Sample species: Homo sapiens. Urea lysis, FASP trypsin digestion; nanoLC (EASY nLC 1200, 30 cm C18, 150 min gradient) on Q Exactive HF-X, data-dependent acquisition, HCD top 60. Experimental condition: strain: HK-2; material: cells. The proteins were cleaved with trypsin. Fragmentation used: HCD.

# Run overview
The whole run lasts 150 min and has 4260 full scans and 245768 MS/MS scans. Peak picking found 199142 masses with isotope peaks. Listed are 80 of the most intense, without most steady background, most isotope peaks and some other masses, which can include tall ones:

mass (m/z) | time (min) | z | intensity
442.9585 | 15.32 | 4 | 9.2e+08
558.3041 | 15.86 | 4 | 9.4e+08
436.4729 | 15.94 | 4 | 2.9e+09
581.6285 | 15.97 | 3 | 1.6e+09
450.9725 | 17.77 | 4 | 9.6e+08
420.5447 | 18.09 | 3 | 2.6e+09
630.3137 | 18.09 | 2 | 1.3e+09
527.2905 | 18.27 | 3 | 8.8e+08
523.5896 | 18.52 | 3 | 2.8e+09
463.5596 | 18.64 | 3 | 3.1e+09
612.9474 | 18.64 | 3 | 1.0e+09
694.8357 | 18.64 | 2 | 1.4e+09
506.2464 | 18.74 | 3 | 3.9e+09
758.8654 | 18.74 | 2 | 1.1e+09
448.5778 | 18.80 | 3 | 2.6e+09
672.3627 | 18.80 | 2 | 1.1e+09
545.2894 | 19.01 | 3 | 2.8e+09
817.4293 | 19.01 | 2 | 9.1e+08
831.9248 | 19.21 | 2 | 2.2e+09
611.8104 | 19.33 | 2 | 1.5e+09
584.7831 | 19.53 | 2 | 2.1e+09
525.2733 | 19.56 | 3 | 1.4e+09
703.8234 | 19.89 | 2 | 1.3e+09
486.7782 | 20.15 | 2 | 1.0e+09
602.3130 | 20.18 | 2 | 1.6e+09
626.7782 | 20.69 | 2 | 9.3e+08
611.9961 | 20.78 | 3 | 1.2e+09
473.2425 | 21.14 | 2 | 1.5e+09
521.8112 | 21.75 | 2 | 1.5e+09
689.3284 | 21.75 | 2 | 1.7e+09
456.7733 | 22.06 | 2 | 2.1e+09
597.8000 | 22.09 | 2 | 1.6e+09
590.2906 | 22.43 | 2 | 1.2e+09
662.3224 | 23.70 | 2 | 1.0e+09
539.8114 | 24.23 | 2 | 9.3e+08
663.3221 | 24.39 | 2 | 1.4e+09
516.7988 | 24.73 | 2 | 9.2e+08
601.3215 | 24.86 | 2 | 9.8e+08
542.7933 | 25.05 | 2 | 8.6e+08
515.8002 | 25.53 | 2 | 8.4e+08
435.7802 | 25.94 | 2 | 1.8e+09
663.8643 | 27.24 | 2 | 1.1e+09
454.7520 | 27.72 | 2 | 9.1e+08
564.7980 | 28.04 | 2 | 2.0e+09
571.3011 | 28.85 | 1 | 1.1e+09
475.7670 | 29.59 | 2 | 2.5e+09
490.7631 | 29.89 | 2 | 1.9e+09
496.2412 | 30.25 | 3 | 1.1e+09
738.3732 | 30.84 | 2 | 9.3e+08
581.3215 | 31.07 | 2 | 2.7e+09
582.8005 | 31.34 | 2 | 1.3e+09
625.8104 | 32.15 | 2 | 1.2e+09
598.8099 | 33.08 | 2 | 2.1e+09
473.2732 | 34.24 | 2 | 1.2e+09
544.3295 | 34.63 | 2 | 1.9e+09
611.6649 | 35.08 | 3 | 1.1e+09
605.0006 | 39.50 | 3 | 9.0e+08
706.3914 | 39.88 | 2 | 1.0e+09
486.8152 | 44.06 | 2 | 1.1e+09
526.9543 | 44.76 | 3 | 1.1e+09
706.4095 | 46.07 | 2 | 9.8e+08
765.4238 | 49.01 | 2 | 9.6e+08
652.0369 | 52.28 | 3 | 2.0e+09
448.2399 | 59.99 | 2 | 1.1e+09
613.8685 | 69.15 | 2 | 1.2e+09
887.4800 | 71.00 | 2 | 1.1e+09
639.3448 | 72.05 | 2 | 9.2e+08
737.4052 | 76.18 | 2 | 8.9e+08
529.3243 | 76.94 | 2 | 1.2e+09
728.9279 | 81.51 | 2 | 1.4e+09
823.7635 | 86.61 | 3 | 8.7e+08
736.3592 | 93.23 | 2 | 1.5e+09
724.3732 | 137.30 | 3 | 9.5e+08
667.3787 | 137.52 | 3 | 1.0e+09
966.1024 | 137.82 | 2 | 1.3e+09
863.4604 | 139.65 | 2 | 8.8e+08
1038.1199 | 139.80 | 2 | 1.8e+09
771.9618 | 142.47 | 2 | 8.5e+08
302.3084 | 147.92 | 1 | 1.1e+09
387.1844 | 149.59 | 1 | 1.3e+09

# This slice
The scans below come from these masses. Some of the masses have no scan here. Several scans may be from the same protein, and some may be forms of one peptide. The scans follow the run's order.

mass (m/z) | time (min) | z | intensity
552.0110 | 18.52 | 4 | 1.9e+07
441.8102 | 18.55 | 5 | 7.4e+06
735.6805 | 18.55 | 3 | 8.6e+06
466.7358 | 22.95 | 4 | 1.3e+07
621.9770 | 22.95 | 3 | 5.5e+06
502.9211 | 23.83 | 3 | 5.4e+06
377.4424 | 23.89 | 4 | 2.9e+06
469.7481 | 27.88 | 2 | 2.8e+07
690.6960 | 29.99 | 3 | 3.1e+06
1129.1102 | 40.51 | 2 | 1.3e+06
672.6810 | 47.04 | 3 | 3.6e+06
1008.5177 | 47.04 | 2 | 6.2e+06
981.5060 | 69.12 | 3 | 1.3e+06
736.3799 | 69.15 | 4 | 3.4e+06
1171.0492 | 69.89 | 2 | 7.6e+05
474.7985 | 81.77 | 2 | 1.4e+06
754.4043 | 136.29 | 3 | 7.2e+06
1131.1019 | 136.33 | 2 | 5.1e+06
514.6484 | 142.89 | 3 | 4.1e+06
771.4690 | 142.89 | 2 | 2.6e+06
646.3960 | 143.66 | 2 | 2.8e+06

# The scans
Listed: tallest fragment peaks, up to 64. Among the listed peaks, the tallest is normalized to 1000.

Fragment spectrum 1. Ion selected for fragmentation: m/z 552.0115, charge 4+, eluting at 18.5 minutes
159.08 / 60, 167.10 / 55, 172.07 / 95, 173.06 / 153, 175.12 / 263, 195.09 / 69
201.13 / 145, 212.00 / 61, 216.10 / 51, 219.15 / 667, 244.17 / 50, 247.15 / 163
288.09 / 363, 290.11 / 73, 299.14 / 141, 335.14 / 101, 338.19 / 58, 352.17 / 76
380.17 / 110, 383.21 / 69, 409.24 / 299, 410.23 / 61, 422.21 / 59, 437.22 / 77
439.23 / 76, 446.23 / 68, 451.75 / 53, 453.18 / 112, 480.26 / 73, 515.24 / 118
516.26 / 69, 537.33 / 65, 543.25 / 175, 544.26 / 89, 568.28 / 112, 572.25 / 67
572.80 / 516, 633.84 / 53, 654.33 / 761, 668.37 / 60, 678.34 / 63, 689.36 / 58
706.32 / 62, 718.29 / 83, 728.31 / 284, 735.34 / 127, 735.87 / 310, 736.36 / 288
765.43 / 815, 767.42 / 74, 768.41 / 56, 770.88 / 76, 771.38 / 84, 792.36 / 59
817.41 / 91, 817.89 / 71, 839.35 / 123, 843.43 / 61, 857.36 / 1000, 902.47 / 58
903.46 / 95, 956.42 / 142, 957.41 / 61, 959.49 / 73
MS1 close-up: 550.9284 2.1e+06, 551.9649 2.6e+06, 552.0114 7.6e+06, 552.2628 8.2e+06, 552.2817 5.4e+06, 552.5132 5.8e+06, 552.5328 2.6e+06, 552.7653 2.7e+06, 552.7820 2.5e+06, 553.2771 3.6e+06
First choice: DGDIGNYYYGQGHPMKPHR, firm, 99%
Source protein: Histone deacetylase 2 (HDAC2, Q92769)
Peak labels: y6 at 765.43, y11^2 at 654.33, y10^2 at 572.80, b3 at 288.09, y12^2 at 735.87, y3 at 409.24, y1 at 175.12, b2 at 173.06, int GQGH at 380.17, int GNY at 335.14, y13^2 at 817.41, y8^2 at 480.26, y8 at 959.49, y6^2 at 383.21, b6 at 572.25, y4 at 537.33, y17^3 at 678.34, y5 at 668.37, y7 at 902.47, y7^2 at 451.75

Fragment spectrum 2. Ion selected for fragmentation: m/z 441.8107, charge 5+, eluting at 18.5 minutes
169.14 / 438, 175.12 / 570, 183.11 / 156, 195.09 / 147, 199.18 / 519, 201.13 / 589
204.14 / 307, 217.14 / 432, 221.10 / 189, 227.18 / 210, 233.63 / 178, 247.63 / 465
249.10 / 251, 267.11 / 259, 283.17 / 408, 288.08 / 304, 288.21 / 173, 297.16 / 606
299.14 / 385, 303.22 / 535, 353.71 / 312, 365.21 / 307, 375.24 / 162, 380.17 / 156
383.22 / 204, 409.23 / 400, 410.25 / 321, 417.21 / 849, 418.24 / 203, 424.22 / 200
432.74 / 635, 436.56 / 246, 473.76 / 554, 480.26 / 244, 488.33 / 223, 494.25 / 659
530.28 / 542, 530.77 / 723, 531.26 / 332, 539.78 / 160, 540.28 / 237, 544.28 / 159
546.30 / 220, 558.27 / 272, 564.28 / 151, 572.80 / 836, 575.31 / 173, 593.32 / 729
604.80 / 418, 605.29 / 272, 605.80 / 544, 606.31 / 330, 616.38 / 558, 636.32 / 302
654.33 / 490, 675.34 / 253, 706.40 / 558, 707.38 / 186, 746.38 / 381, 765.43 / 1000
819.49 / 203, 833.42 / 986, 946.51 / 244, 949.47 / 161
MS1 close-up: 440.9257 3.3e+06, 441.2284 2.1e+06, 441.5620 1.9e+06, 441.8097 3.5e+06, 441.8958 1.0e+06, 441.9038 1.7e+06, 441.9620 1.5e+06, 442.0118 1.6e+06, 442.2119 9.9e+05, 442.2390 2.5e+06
The same neutral mass as scan 1, at another charge and at about the same time. Shared peaks include that scan's b3, y1, y3, y6, y6^2, y8^2, y10^2 and y11^2.
First choice: DGDIGNYYYGQGHPMKPHR, good, 90%
Source protein: Histone deacetylase 2 (HDAC2, Q92769)
Peak labels: y6 at 765.43, y10^2 at 572.80, y1 at 175.12, y11^2 at 654.33, y3 at 409.23, b3 at 288.08, y11^3 at 436.56, y8^2 at 480.26, y6^2 at 383.22, y10-NH3^2 at 564.28

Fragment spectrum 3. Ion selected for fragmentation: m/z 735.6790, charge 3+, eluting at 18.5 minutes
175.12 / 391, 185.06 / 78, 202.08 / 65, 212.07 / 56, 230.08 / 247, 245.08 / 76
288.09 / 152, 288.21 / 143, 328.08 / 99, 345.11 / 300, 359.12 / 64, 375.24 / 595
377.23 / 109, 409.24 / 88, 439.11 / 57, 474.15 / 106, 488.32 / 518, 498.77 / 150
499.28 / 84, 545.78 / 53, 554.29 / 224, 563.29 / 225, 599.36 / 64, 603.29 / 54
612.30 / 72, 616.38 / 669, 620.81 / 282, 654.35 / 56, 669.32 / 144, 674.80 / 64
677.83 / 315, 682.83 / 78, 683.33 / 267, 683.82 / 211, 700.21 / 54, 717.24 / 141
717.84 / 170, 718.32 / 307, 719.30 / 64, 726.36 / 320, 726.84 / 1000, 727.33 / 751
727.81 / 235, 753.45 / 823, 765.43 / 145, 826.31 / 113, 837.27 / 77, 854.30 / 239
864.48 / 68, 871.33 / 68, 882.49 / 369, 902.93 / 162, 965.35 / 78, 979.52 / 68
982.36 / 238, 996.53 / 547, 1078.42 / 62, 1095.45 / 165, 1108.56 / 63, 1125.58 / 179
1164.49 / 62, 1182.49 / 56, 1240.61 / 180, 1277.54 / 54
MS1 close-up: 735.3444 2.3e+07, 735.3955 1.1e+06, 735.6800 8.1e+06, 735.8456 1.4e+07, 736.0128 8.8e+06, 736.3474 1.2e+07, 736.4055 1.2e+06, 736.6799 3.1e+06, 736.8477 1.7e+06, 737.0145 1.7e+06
Same neutral mass as scan 1, at another charge and at about the same time. The peaks in common include that scan's b3, y1, y3 and y6.
First choice: DGDIGNYYYGQGHPMKPHR, tentative, 60%
Source protein: Histone deacetylase 2 (HDAC2, Q92769), if the peptide is right
Peak labels: y1 at 175.12, y15^2 at 902.93, b3 at 288.09, y6 at 765.43, y3 at 409.24

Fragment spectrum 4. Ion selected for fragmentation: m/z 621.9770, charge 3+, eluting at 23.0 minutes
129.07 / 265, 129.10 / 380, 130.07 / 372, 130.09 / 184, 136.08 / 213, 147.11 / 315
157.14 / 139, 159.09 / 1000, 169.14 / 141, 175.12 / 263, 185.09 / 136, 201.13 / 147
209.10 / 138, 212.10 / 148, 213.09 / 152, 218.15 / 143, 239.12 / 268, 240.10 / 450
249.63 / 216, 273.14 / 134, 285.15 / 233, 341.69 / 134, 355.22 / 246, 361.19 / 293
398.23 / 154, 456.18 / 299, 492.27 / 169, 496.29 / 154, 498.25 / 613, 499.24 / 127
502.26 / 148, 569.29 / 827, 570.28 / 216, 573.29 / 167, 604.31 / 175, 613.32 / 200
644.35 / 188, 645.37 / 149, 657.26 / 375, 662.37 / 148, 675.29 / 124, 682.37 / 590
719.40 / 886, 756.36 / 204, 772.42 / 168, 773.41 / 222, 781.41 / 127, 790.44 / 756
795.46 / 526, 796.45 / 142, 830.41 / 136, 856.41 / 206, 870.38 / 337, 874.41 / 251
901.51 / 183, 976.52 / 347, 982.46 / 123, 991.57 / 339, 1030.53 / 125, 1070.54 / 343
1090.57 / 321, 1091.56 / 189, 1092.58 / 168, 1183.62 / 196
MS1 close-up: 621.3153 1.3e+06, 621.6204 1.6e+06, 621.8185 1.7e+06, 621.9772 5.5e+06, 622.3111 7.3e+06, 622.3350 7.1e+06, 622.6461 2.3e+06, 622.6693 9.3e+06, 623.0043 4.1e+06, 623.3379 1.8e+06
First choice: QQTDMAVNWAGGLHHAK, firm, 99%
Source protein: Histone deacetylase 2 (HDAC2, Q92769)
Peak labels: immonium W at 159.09, y7 at 719.40, y8 at 790.44, b2-NH3 at 240.10, y1-H2O at 129.10, b6-H2O at 657.26, y9 at 976.52, b8-H2O at 870.38, y10 at 1090.57, y1 at 147.11, b4-NH3 at 456.18, b2-H2O at 239.12, y3 at 355.22, y8-NH3 at 773.41, y1-NH3 at 130.09, y4 at 492.27, y2-NH3 at 201.13, y2 at 218.15, b6 at 675.29

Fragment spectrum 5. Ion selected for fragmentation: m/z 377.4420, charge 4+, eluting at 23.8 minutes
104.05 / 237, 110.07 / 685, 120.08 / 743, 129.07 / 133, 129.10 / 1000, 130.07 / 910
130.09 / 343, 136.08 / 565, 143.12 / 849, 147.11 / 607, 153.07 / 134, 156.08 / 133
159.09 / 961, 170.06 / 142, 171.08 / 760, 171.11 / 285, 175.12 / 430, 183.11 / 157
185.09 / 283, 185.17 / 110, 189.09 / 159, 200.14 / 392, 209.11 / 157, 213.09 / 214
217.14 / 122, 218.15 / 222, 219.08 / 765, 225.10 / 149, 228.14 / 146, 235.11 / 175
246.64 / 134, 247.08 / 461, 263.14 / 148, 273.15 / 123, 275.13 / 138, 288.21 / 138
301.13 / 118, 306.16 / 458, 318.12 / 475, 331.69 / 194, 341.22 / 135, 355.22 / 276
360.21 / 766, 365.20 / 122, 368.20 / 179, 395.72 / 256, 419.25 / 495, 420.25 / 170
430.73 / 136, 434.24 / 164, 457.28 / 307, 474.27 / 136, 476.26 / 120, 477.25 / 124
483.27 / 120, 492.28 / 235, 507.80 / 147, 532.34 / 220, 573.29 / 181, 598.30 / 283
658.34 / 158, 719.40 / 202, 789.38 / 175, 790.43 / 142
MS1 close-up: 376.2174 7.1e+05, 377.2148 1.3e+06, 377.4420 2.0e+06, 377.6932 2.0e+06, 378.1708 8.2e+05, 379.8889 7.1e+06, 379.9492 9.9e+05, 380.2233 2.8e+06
Against scan 4, the neutral mass is about 357.17 Da lighter. Recurring here: that scan's y1, y2, y3, y4, y7 and y8. Shifted by that mass: that scan's b6 to 318.12 (b3 here).
First choice: DMAVNWAGGLHHAK, firm, 99%
Source protein: Histone deacetylase 2 (HDAC2, Q92769)
Peak labels: y1-H2O at 129.10, immonium W at 159.09, y7^2 at 360.21, a2 at 219.08, immonium H at 110.07, y1 at 147.11, b3 at 318.12, b2 at 247.08, y2-H2O at 200.14, y1-NH3 at 130.09, y3 at 355.22, y8^2 at 395.72, immonium M at 104.05, y4 at 492.28, y2 at 218.15, y7 at 719.40, y6^2 at 331.69, int GGL at 228.14, y8 at 790.43, y4-H2O at 474.27, y4^2 at 246.64, int GGLH at 365.20

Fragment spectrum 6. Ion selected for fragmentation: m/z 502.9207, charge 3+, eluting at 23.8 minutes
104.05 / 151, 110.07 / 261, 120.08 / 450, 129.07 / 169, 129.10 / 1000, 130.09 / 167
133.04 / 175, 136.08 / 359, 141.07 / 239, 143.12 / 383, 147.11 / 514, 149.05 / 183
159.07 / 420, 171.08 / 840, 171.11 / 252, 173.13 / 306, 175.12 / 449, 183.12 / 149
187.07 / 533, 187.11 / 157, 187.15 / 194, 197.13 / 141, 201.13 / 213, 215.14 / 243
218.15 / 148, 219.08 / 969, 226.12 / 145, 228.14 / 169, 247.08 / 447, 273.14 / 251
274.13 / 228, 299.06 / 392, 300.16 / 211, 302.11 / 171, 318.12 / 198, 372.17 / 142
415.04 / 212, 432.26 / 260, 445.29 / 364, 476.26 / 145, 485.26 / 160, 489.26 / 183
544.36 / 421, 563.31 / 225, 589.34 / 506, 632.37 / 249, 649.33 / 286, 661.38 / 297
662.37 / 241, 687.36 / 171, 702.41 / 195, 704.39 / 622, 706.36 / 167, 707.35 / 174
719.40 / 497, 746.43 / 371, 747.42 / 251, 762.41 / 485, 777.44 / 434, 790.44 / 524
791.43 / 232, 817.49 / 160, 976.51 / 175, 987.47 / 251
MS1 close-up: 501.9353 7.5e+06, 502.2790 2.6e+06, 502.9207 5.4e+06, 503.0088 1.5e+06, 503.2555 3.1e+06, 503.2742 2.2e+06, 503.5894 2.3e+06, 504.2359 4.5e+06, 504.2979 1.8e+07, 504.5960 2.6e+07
The same neutral mass as scan 5, at another charge and at about the same time. Shared peaks include that scan's b2, b3, y1, y2, y7 and y8.
First choice: DMAVNWAGGLHHAK, firm, 99%
Source protein: Histone deacetylase 2 (HDAC2, Q92769)
Peak labels: y1-H2O at 129.10, a2 at 219.08, y8 at 790.44, y1 at 147.11, y7 at 719.40, b2 at 247.08, immonium H at 110.07, y6 at 662.37, y2-NH3 at 201.13, b3 at 318.12, y9 at 976.51, int GGL at 228.14, y1-NH3 at 130.09, immonium M at 104.05, y2 at 218.15, int NWA at 372.17

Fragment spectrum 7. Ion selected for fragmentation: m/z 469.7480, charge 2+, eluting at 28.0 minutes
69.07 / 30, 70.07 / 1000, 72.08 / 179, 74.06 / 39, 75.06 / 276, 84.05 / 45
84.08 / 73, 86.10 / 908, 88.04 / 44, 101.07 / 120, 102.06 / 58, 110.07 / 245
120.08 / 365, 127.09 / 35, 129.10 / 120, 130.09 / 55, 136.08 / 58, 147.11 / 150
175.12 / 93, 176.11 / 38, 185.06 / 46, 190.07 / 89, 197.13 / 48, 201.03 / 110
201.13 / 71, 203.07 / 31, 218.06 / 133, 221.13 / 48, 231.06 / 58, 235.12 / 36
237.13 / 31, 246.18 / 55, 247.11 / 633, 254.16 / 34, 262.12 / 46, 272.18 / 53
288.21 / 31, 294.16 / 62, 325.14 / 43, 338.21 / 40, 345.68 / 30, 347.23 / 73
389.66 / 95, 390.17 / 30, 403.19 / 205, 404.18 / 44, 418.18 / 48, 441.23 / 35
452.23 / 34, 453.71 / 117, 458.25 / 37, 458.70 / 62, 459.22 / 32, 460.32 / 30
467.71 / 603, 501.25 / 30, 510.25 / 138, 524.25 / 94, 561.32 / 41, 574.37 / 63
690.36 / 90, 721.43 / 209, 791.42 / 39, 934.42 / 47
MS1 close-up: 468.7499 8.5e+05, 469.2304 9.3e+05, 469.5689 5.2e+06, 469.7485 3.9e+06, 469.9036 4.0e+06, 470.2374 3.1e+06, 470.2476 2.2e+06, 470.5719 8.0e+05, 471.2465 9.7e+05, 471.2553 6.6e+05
First choice: GC[Carbamidomethyl]FNLTVK, good, 90%
Source protein: Histone deacetylase 2 (HDAC2, Q92769)
Peak labels: immonium L/I at 86.10, immonium F at 120.08, y6 at 721.43, immonium V at 72.08, y1 at 147.11, b2 at 218.06, y1-H2O at 129.10, a2 at 190.07, y3 at 347.23, immonium K-NH3 at 84.08, y5 at 574.37, y2 at 246.18, y1-NH3 at 130.09, immonium T at 74.06, y7^2 at 441.23, y4 at 460.32

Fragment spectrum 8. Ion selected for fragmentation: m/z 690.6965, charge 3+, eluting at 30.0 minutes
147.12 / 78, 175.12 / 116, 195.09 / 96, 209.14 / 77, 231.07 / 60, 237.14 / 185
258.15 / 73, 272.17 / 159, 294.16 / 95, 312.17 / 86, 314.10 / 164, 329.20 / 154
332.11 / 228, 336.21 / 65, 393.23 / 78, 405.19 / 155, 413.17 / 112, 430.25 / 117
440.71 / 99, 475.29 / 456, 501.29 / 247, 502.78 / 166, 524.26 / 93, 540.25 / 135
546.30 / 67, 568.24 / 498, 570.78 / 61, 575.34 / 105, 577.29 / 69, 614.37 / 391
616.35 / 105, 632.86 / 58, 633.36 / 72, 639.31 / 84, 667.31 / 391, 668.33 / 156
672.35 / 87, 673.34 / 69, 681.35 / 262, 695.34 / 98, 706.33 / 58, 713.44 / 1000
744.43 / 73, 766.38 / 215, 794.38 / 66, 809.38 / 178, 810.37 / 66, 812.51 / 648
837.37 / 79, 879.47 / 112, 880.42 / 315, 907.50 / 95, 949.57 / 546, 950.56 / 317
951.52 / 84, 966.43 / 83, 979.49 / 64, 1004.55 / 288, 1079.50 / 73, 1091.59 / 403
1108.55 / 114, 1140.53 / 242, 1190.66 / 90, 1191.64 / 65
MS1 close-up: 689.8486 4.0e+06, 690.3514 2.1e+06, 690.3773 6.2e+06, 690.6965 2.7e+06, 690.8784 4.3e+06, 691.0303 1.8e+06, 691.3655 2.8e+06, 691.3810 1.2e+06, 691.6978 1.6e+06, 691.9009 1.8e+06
First choice: GHVVMGNNAVSPYQQVIEK, firm, 99%
Source protein: Eukaryotic translation initiation factor 3 subunit E (EIF3E, P60228)
Peak labels: y9 at 1091.59, b9 at 880.42, y8 at 1004.55, b8 at 809.38, y8^2 at 502.78, b8^2 at 405.19, b9^2 at 440.71, b7 at 695.34, b2 at 195.09, y7 at 907.50, b3 at 294.16, y10 at 1190.66, b4 at 393.23, y1 at 147.12, y6 at 744.43, y2-H2O at 258.15, y9^2 at 546.30, b10 at 979.49

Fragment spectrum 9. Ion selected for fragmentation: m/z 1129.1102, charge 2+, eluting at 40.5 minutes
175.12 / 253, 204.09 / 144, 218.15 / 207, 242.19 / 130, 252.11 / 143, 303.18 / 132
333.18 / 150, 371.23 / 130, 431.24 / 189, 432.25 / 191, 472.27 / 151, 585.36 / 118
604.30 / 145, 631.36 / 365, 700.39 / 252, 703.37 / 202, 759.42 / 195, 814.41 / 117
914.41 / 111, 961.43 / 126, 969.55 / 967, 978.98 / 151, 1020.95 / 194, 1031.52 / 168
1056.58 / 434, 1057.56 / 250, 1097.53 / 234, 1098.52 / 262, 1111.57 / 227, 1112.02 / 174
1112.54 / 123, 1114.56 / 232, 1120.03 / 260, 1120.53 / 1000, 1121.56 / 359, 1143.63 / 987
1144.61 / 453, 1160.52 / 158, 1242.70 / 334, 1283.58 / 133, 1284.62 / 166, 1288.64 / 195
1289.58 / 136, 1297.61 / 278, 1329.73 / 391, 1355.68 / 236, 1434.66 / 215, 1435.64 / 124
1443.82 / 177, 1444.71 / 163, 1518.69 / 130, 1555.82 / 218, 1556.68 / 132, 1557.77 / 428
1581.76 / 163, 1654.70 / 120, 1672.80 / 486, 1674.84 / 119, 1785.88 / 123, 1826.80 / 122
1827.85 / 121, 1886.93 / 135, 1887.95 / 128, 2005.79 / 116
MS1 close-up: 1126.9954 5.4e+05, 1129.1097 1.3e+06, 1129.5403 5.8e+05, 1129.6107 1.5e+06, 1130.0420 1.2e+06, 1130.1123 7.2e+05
First choice: LKETIDNNSVSSPLQSLQQR, firm, 99%
Source protein: Eukaryotic translation initiation factor 3 subunit E (EIF3E, P60228)
Peak labels: y10 at 1143.63, y8 at 969.55, y15 at 1672.80, y9 at 1056.58, y12 at 1329.73, y5 at 631.36, y11 at 1242.70, y1 at 175.12, b6 at 700.39, b10-NH3 at 1097.53, b10 at 1114.56, b12 at 1288.64, y6 at 759.42, y3 at 431.24, b4 at 472.27, y17 at 1886.93, y2 at 303.18, b3 at 371.23, b2 at 242.19, y16 at 1785.88, b5 at 585.36, b7 at 814.41

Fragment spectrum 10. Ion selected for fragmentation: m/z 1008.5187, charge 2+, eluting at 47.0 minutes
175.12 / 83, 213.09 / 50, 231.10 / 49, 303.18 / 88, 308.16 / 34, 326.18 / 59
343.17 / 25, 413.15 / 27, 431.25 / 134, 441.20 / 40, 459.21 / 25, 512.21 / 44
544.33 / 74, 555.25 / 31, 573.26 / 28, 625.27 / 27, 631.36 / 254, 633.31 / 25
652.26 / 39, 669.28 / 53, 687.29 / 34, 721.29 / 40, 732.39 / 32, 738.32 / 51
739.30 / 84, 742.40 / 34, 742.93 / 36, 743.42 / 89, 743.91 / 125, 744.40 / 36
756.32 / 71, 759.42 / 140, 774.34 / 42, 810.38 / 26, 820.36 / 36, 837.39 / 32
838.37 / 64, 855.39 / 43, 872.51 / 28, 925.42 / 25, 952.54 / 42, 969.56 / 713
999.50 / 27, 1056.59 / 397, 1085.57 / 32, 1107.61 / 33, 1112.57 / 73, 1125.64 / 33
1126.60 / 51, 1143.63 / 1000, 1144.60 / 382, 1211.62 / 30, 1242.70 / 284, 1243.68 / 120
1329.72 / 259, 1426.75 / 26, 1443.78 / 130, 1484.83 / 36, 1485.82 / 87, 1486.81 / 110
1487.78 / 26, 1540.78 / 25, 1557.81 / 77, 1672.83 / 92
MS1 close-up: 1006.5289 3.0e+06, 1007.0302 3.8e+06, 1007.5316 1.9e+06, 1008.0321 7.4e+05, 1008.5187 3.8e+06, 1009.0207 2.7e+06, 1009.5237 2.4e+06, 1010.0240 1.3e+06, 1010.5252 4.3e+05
Relative to scan 9, the neutral mass is about 241.18 Da lighter. The peaks in common include that scan's y5, y6, y8, y9, y10, y11, y12 and y15. Shifted by that mass: scan 9's b6 to 459.21 (b4 here).
First choice: ETIDNNSVSSPLQSLQQR, firm, 99%
Source protein: Eukaryotic translation initiation factor 3 subunit E (EIF3E, P60228)
Peak labels: y10 at 1143.63, y8 at 969.56, y9 at 1056.59, y11 at 1242.70, y12 at 1329.72, y5 at 631.36, y6 at 759.42, y13 at 1443.78, y15 at 1672.83, y2 at 303.18, y1 at 175.12, y14 at 1557.81, y4 at 544.33, b7-H2O at 756.32, b3-H2O at 326.18, b6-H2O at 669.28, y10-NH3 at 1126.60, b2-H2O at 213.09, b2 at 231.10, b8-H2O at 855.39, b7 at 774.34, y8-NH3 at 952.54, b4-H2O at 441.20, b6 at 687.29, y6-NH3 at 742.40, b5-H2O at 555.25, y7 at 872.51, b5 at 573.26, precursor-H2O^2 at 999.50, y13-NH3 at 1426.75, b4 at 459.21, y14-NH3 at 1540.78

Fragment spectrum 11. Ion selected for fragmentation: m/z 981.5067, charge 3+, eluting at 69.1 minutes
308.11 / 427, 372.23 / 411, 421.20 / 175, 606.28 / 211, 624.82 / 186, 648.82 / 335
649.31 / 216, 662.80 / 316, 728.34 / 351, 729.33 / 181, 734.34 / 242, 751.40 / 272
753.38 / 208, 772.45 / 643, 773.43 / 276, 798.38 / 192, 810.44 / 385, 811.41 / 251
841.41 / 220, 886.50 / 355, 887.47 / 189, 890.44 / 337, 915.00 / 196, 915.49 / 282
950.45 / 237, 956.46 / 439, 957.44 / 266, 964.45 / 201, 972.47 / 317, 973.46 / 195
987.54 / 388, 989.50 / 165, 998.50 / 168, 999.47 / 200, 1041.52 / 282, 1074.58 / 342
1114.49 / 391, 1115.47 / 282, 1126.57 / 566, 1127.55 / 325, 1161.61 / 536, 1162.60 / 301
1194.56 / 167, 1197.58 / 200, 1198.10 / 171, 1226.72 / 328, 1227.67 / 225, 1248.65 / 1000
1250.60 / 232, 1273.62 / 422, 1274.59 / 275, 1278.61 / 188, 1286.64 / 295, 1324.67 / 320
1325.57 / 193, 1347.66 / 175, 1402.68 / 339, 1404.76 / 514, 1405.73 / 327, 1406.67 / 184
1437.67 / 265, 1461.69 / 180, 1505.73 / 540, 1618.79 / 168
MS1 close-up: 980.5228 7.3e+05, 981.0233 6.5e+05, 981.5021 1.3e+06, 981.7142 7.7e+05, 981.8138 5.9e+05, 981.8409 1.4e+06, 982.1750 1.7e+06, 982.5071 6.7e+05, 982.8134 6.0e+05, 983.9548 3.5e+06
First choice: FC[Carbamidomethyl]LQNAQHDPLLTGVSSSTNPFRPQK, firm, 99%
Source protein: Guanine nucleotide-binding protein G(I)/G(S)/G(O) subunit gamma-5B (GNG5B, A0A804HLA8) (or a close relative)
Peak labels: y11 at 1248.65, y6 at 772.45, y10 at 1161.61, y13 at 1404.76, b2 at 308.11, y3 at 372.23, b9 at 1114.49, y8 at 987.54, y7 at 886.50, y9 at 1074.58, b11^2 at 662.80, b12 at 1437.67, b6 at 734.34, b10^2 at 606.28, y14^2 at 753.38, b8 at 999.47, y17^2 at 915.00, b14^2 at 798.38, y11^2 at 624.82, b3 at 421.20

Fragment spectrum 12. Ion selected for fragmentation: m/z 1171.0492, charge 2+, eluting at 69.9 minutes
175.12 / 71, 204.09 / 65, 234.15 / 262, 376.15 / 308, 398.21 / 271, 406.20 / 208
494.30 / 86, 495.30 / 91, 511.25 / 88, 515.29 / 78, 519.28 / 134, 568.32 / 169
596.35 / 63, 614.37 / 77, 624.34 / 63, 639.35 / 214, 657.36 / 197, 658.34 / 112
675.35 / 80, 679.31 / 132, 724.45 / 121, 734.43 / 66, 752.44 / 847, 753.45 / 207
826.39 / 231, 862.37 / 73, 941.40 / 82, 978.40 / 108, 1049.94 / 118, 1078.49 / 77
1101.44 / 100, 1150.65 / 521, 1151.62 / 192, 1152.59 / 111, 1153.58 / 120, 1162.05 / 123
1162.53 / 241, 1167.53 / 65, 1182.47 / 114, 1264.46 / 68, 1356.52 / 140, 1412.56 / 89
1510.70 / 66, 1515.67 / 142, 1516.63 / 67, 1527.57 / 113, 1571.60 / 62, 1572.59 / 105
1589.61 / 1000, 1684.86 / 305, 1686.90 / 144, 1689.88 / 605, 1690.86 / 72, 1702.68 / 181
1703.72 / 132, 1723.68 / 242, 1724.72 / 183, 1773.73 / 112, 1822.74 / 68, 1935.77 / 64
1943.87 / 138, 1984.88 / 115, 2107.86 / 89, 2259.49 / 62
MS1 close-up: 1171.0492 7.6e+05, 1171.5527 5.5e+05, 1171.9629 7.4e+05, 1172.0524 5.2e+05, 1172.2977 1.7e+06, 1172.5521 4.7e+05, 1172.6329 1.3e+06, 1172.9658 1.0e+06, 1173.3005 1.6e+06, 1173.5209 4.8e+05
First choice: KGPDGLALPNNYC[Carbamidomethyl]DFC[Carbamidomethyl]LGDSK, firm, 99%
Source protein: Zinc finger protein ubi-d4 (DPF2, Q92785)
Peak labels: y13 at 1589.61, b8 at 752.44, b4 at 398.21, y2 at 234.15, precursor-NH3^2 at 1162.53, y7 at 826.39, b7 at 639.35, y4 at 406.20, b6 at 568.32, b14 at 1515.67, y17 at 1943.87, y5 at 519.28, y6 at 679.31, precursor-H2O^2 at 1162.05, y15 at 1773.73, y13-NH3 at 1572.59, y9 at 1101.44, y8 at 941.40, y19^2 at 1078.49, b8-H2O at 734.43, y13-H2O at 1571.60

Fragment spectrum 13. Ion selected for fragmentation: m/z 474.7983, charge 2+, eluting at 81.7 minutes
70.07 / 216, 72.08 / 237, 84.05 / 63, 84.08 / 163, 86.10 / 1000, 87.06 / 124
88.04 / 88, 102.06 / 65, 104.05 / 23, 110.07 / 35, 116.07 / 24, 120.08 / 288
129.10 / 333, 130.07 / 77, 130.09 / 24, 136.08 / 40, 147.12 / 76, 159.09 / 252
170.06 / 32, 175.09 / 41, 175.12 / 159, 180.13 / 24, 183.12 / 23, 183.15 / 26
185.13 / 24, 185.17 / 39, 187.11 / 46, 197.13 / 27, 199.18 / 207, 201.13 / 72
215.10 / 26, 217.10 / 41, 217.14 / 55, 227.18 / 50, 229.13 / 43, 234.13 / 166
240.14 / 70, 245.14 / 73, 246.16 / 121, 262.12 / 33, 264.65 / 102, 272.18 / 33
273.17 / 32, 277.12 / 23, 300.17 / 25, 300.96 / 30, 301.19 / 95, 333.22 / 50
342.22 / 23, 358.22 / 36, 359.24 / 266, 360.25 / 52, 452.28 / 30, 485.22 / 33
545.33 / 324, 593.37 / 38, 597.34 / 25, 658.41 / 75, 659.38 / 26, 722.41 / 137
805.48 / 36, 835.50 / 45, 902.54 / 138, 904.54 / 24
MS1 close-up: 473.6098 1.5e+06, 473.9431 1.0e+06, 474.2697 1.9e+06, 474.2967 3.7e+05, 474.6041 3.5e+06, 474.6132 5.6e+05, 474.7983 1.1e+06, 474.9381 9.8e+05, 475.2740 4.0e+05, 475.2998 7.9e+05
First choice: LLEFLSVK, fair, 75%
Source protein: Eukaryotic translation initiation factor 3 subunit E (EIF3E, P60228), if the peptide is right
Peak labels: immonium L/I at 86.10, y1-H2O at 129.10, immonium F at 120.08, immonium V at 72.08, a2 at 199.18, immonium K-NH3 at 84.08, y6 at 722.41, y1 at 147.12, immonium E at 102.06, immonium E-H2O at 84.05, b2 at 227.18, y3 at 333.22, y7 at 835.50, y5 at 593.37, y1-NH3 at 130.09

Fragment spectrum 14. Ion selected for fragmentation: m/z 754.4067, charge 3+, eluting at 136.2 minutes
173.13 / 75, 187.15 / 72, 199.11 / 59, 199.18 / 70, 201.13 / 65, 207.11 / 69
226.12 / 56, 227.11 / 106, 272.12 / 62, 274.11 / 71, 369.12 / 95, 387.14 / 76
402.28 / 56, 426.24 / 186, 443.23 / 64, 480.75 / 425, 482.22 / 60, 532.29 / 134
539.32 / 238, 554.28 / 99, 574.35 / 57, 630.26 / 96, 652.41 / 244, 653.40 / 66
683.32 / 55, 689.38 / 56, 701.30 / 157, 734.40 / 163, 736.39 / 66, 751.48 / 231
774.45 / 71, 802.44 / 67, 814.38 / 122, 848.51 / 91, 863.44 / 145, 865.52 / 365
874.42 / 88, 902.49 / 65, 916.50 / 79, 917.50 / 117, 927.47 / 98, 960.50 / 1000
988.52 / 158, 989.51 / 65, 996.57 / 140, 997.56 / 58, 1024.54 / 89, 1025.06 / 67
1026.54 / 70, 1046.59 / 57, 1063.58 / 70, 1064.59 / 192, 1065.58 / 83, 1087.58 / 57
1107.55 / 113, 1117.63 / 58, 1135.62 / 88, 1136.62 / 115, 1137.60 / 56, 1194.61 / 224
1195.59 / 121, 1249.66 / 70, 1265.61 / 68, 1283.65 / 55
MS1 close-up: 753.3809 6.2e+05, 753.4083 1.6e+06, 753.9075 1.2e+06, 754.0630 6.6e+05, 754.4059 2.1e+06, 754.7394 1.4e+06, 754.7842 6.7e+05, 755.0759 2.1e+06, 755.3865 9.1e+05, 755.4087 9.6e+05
First choice: SPQLILVNMASFPEC[Carbamidomethyl]TAAAIK, firm, 99%
Source protein: Ribosome-recycling factor, mitochondrial (MRRF, Q96E11)
Peak labels: y9 at 960.50, y9^2 at 480.75, b8 at 865.52, b6 at 652.41, b5 at 539.32, b7 at 751.48, y11 at 1194.61, b4 at 426.24, y7 at 734.40, y8 at 863.44, b9 at 996.57, b11-H2O at 1136.62, y10 at 1107.55, int PE at 227.11, y10^2 at 554.28, int PEC[Carbamidomethyl]TAA at 630.26, int PEC[Carbamidomethyl]-H2O at 369.12, b8-NH3 at 848.51, int PEC[Carbamidomethyl] at 387.14, int PE-CO at 199.11, y20^2 at 1087.58, y6 at 574.35, int PQ at 226.12, y4 at 402.28, b11-NH3 at 1137.60

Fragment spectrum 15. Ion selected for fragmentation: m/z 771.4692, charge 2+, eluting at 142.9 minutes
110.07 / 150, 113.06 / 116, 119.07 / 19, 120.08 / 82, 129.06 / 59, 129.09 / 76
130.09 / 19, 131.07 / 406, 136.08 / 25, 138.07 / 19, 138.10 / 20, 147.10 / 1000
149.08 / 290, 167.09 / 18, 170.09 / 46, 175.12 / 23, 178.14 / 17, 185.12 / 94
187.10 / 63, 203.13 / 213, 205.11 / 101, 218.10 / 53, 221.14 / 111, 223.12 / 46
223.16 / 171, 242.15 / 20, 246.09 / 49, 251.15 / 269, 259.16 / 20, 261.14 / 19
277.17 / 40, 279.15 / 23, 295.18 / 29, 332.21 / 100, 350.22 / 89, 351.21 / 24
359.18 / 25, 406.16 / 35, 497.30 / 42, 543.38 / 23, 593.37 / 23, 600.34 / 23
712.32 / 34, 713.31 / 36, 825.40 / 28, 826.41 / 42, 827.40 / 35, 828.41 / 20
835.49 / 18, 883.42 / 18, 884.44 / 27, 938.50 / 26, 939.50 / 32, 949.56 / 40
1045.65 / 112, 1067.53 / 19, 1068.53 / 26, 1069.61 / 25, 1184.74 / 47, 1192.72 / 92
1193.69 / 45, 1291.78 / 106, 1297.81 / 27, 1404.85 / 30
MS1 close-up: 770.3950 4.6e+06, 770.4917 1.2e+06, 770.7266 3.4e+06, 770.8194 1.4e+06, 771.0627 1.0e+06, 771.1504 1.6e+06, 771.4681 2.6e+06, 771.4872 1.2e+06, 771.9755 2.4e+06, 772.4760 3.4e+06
First choice: HLVFPLLEFLSVK, firm, 99%
Source protein: Eukaryotic translation initiation factor 3 subunit E (EIF3E, P60228)
Peak labels: b2 at 251.15, a2 at 223.16, immonium H at 110.07, y9 at 1045.65, y11 at 1291.78, b3-H2O at 332.21, y10 at 1192.72, b3 at 350.22, immonium F at 120.08, b4 at 497.30, b8 at 949.56, y12 at 1404.85, y5 at 593.37, int PLLEF at 600.34, y1-NH3 at 130.09, y7 at 835.49

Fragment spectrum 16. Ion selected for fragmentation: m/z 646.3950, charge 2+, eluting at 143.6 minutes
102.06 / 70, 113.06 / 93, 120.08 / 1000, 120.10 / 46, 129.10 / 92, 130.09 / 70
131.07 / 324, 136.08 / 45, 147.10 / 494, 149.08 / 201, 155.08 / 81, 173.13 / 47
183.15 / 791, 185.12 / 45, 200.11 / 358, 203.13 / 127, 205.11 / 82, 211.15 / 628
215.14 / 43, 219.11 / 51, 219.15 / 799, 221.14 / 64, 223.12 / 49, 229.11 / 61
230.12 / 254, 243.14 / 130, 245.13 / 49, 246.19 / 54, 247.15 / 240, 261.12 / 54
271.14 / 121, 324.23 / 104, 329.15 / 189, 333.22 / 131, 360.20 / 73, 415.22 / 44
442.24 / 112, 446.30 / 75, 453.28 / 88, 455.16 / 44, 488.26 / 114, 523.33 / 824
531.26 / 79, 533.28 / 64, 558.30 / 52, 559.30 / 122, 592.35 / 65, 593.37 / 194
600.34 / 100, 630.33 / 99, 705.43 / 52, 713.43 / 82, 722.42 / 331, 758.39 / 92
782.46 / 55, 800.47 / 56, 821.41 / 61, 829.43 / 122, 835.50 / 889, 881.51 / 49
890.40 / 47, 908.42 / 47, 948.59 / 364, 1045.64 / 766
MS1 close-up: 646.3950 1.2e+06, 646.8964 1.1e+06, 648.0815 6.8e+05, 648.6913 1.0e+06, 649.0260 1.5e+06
Relative to scan 15, the neutral mass is about 250.15 Da lighter. The peaks in common include that scan's y5, y7 and y9. Moved by the same mass: that scan's b4 to 247.15 (b2 here).
First choice: VFPLLEFLSVK, firm, 99%
Source protein: Eukaryotic translation initiation factor 3 subunit E (EIF3E, P60228)
Peak labels: immonium F at 120.08, y7 at 835.50, y9^2 at 523.33, a2 at 219.15, int PL-CO at 183.15, y9 at 1045.64, int PL at 211.15, y8 at 948.59, y6 at 722.42, b2 at 247.15, y5 at 593.37, y3 at 333.22, int PLL at 324.23, y1-H2O at 129.10, int PLLE at 453.28, int PLLEFL at 713.43, immonium E at 102.06, y1-NH3 at 130.09, y2 at 246.19, int FP at 245.13

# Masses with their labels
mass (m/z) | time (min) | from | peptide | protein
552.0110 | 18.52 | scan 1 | DGDIGNYYYGQGHPMKPHR | HDAC2
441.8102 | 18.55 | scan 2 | DGDIGNYYYGQGHPMKPHR | HDAC2
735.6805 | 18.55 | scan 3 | DGDIGNYYYGQGHPMKPHR (uncertain) | HDAC2, if the peptide is right
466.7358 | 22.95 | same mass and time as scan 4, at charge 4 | QQTDMAVNWAGGLHHAK | HDAC2
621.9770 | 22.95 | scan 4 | QQTDMAVNWAGGLHHAK | HDAC2
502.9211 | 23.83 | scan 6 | DMAVNWAGGLHHAK | HDAC2
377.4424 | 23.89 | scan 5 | DMAVNWAGGLHHAK | HDAC2
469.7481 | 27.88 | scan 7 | GC[Carbamidomethyl]FNLTVK | HDAC2
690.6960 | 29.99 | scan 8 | GHVVMGNNAVSPYQQVIEK | EIF3E
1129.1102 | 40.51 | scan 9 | LKETIDNNSVSSPLQSLQQR | EIF3E
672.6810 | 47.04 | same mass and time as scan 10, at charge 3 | ETIDNNSVSSPLQSLQQR | EIF3E
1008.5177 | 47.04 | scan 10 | ETIDNNSVSSPLQSLQQR | EIF3E
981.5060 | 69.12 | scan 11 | FC[Carbamidomethyl]LQNAQHDPLLTGVSSSTNPFRPQK | GNG5B (or a close relative)
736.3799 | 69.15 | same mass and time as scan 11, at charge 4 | FC[Carbamidomethyl]LQNAQHDPLLTGVSSSTNPFRPQK | GNG5B (or a close relative)
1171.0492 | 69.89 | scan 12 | KGPDGLALPNNYC[Carbamidomethyl]DFC[Carbamidomethyl]LGDSK | DPF2
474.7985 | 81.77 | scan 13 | LLEFLSVK (uncertain) | EIF3E, if the peptide is right
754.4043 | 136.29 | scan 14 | SPQLILVNMASFPEC[Carbamidomethyl]TAAAIK | MRRF
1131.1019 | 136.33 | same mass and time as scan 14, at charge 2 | SPQLILVNMASFPEC[Carbamidomethyl]TAAAIK | MRRF
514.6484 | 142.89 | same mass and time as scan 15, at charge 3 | HLVFPLLEFLSVK | EIF3E
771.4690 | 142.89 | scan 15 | HLVFPLLEFLSVK | EIF3E
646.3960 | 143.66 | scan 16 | VFPLLEFLSVK | EIF3E

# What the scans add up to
- Scans 1, 2, 4, 5, 6 and 7: 4 peptides of Histone deacetylase 2 (HDAC2, Q92769). These scans cover residues 17-35, 128-144 and 273-280 of its 488 residues. Scan 3 may belong here too.
- Scans 8, 9, 10, 15 and 16: 5 peptides of Eukaryotic translation initiation factor 3 subunit E (EIF3E, P60228). These scans cover residues 17-29, 192-211 and 389-407 of its 445 residues. Scan 13 may belong here too.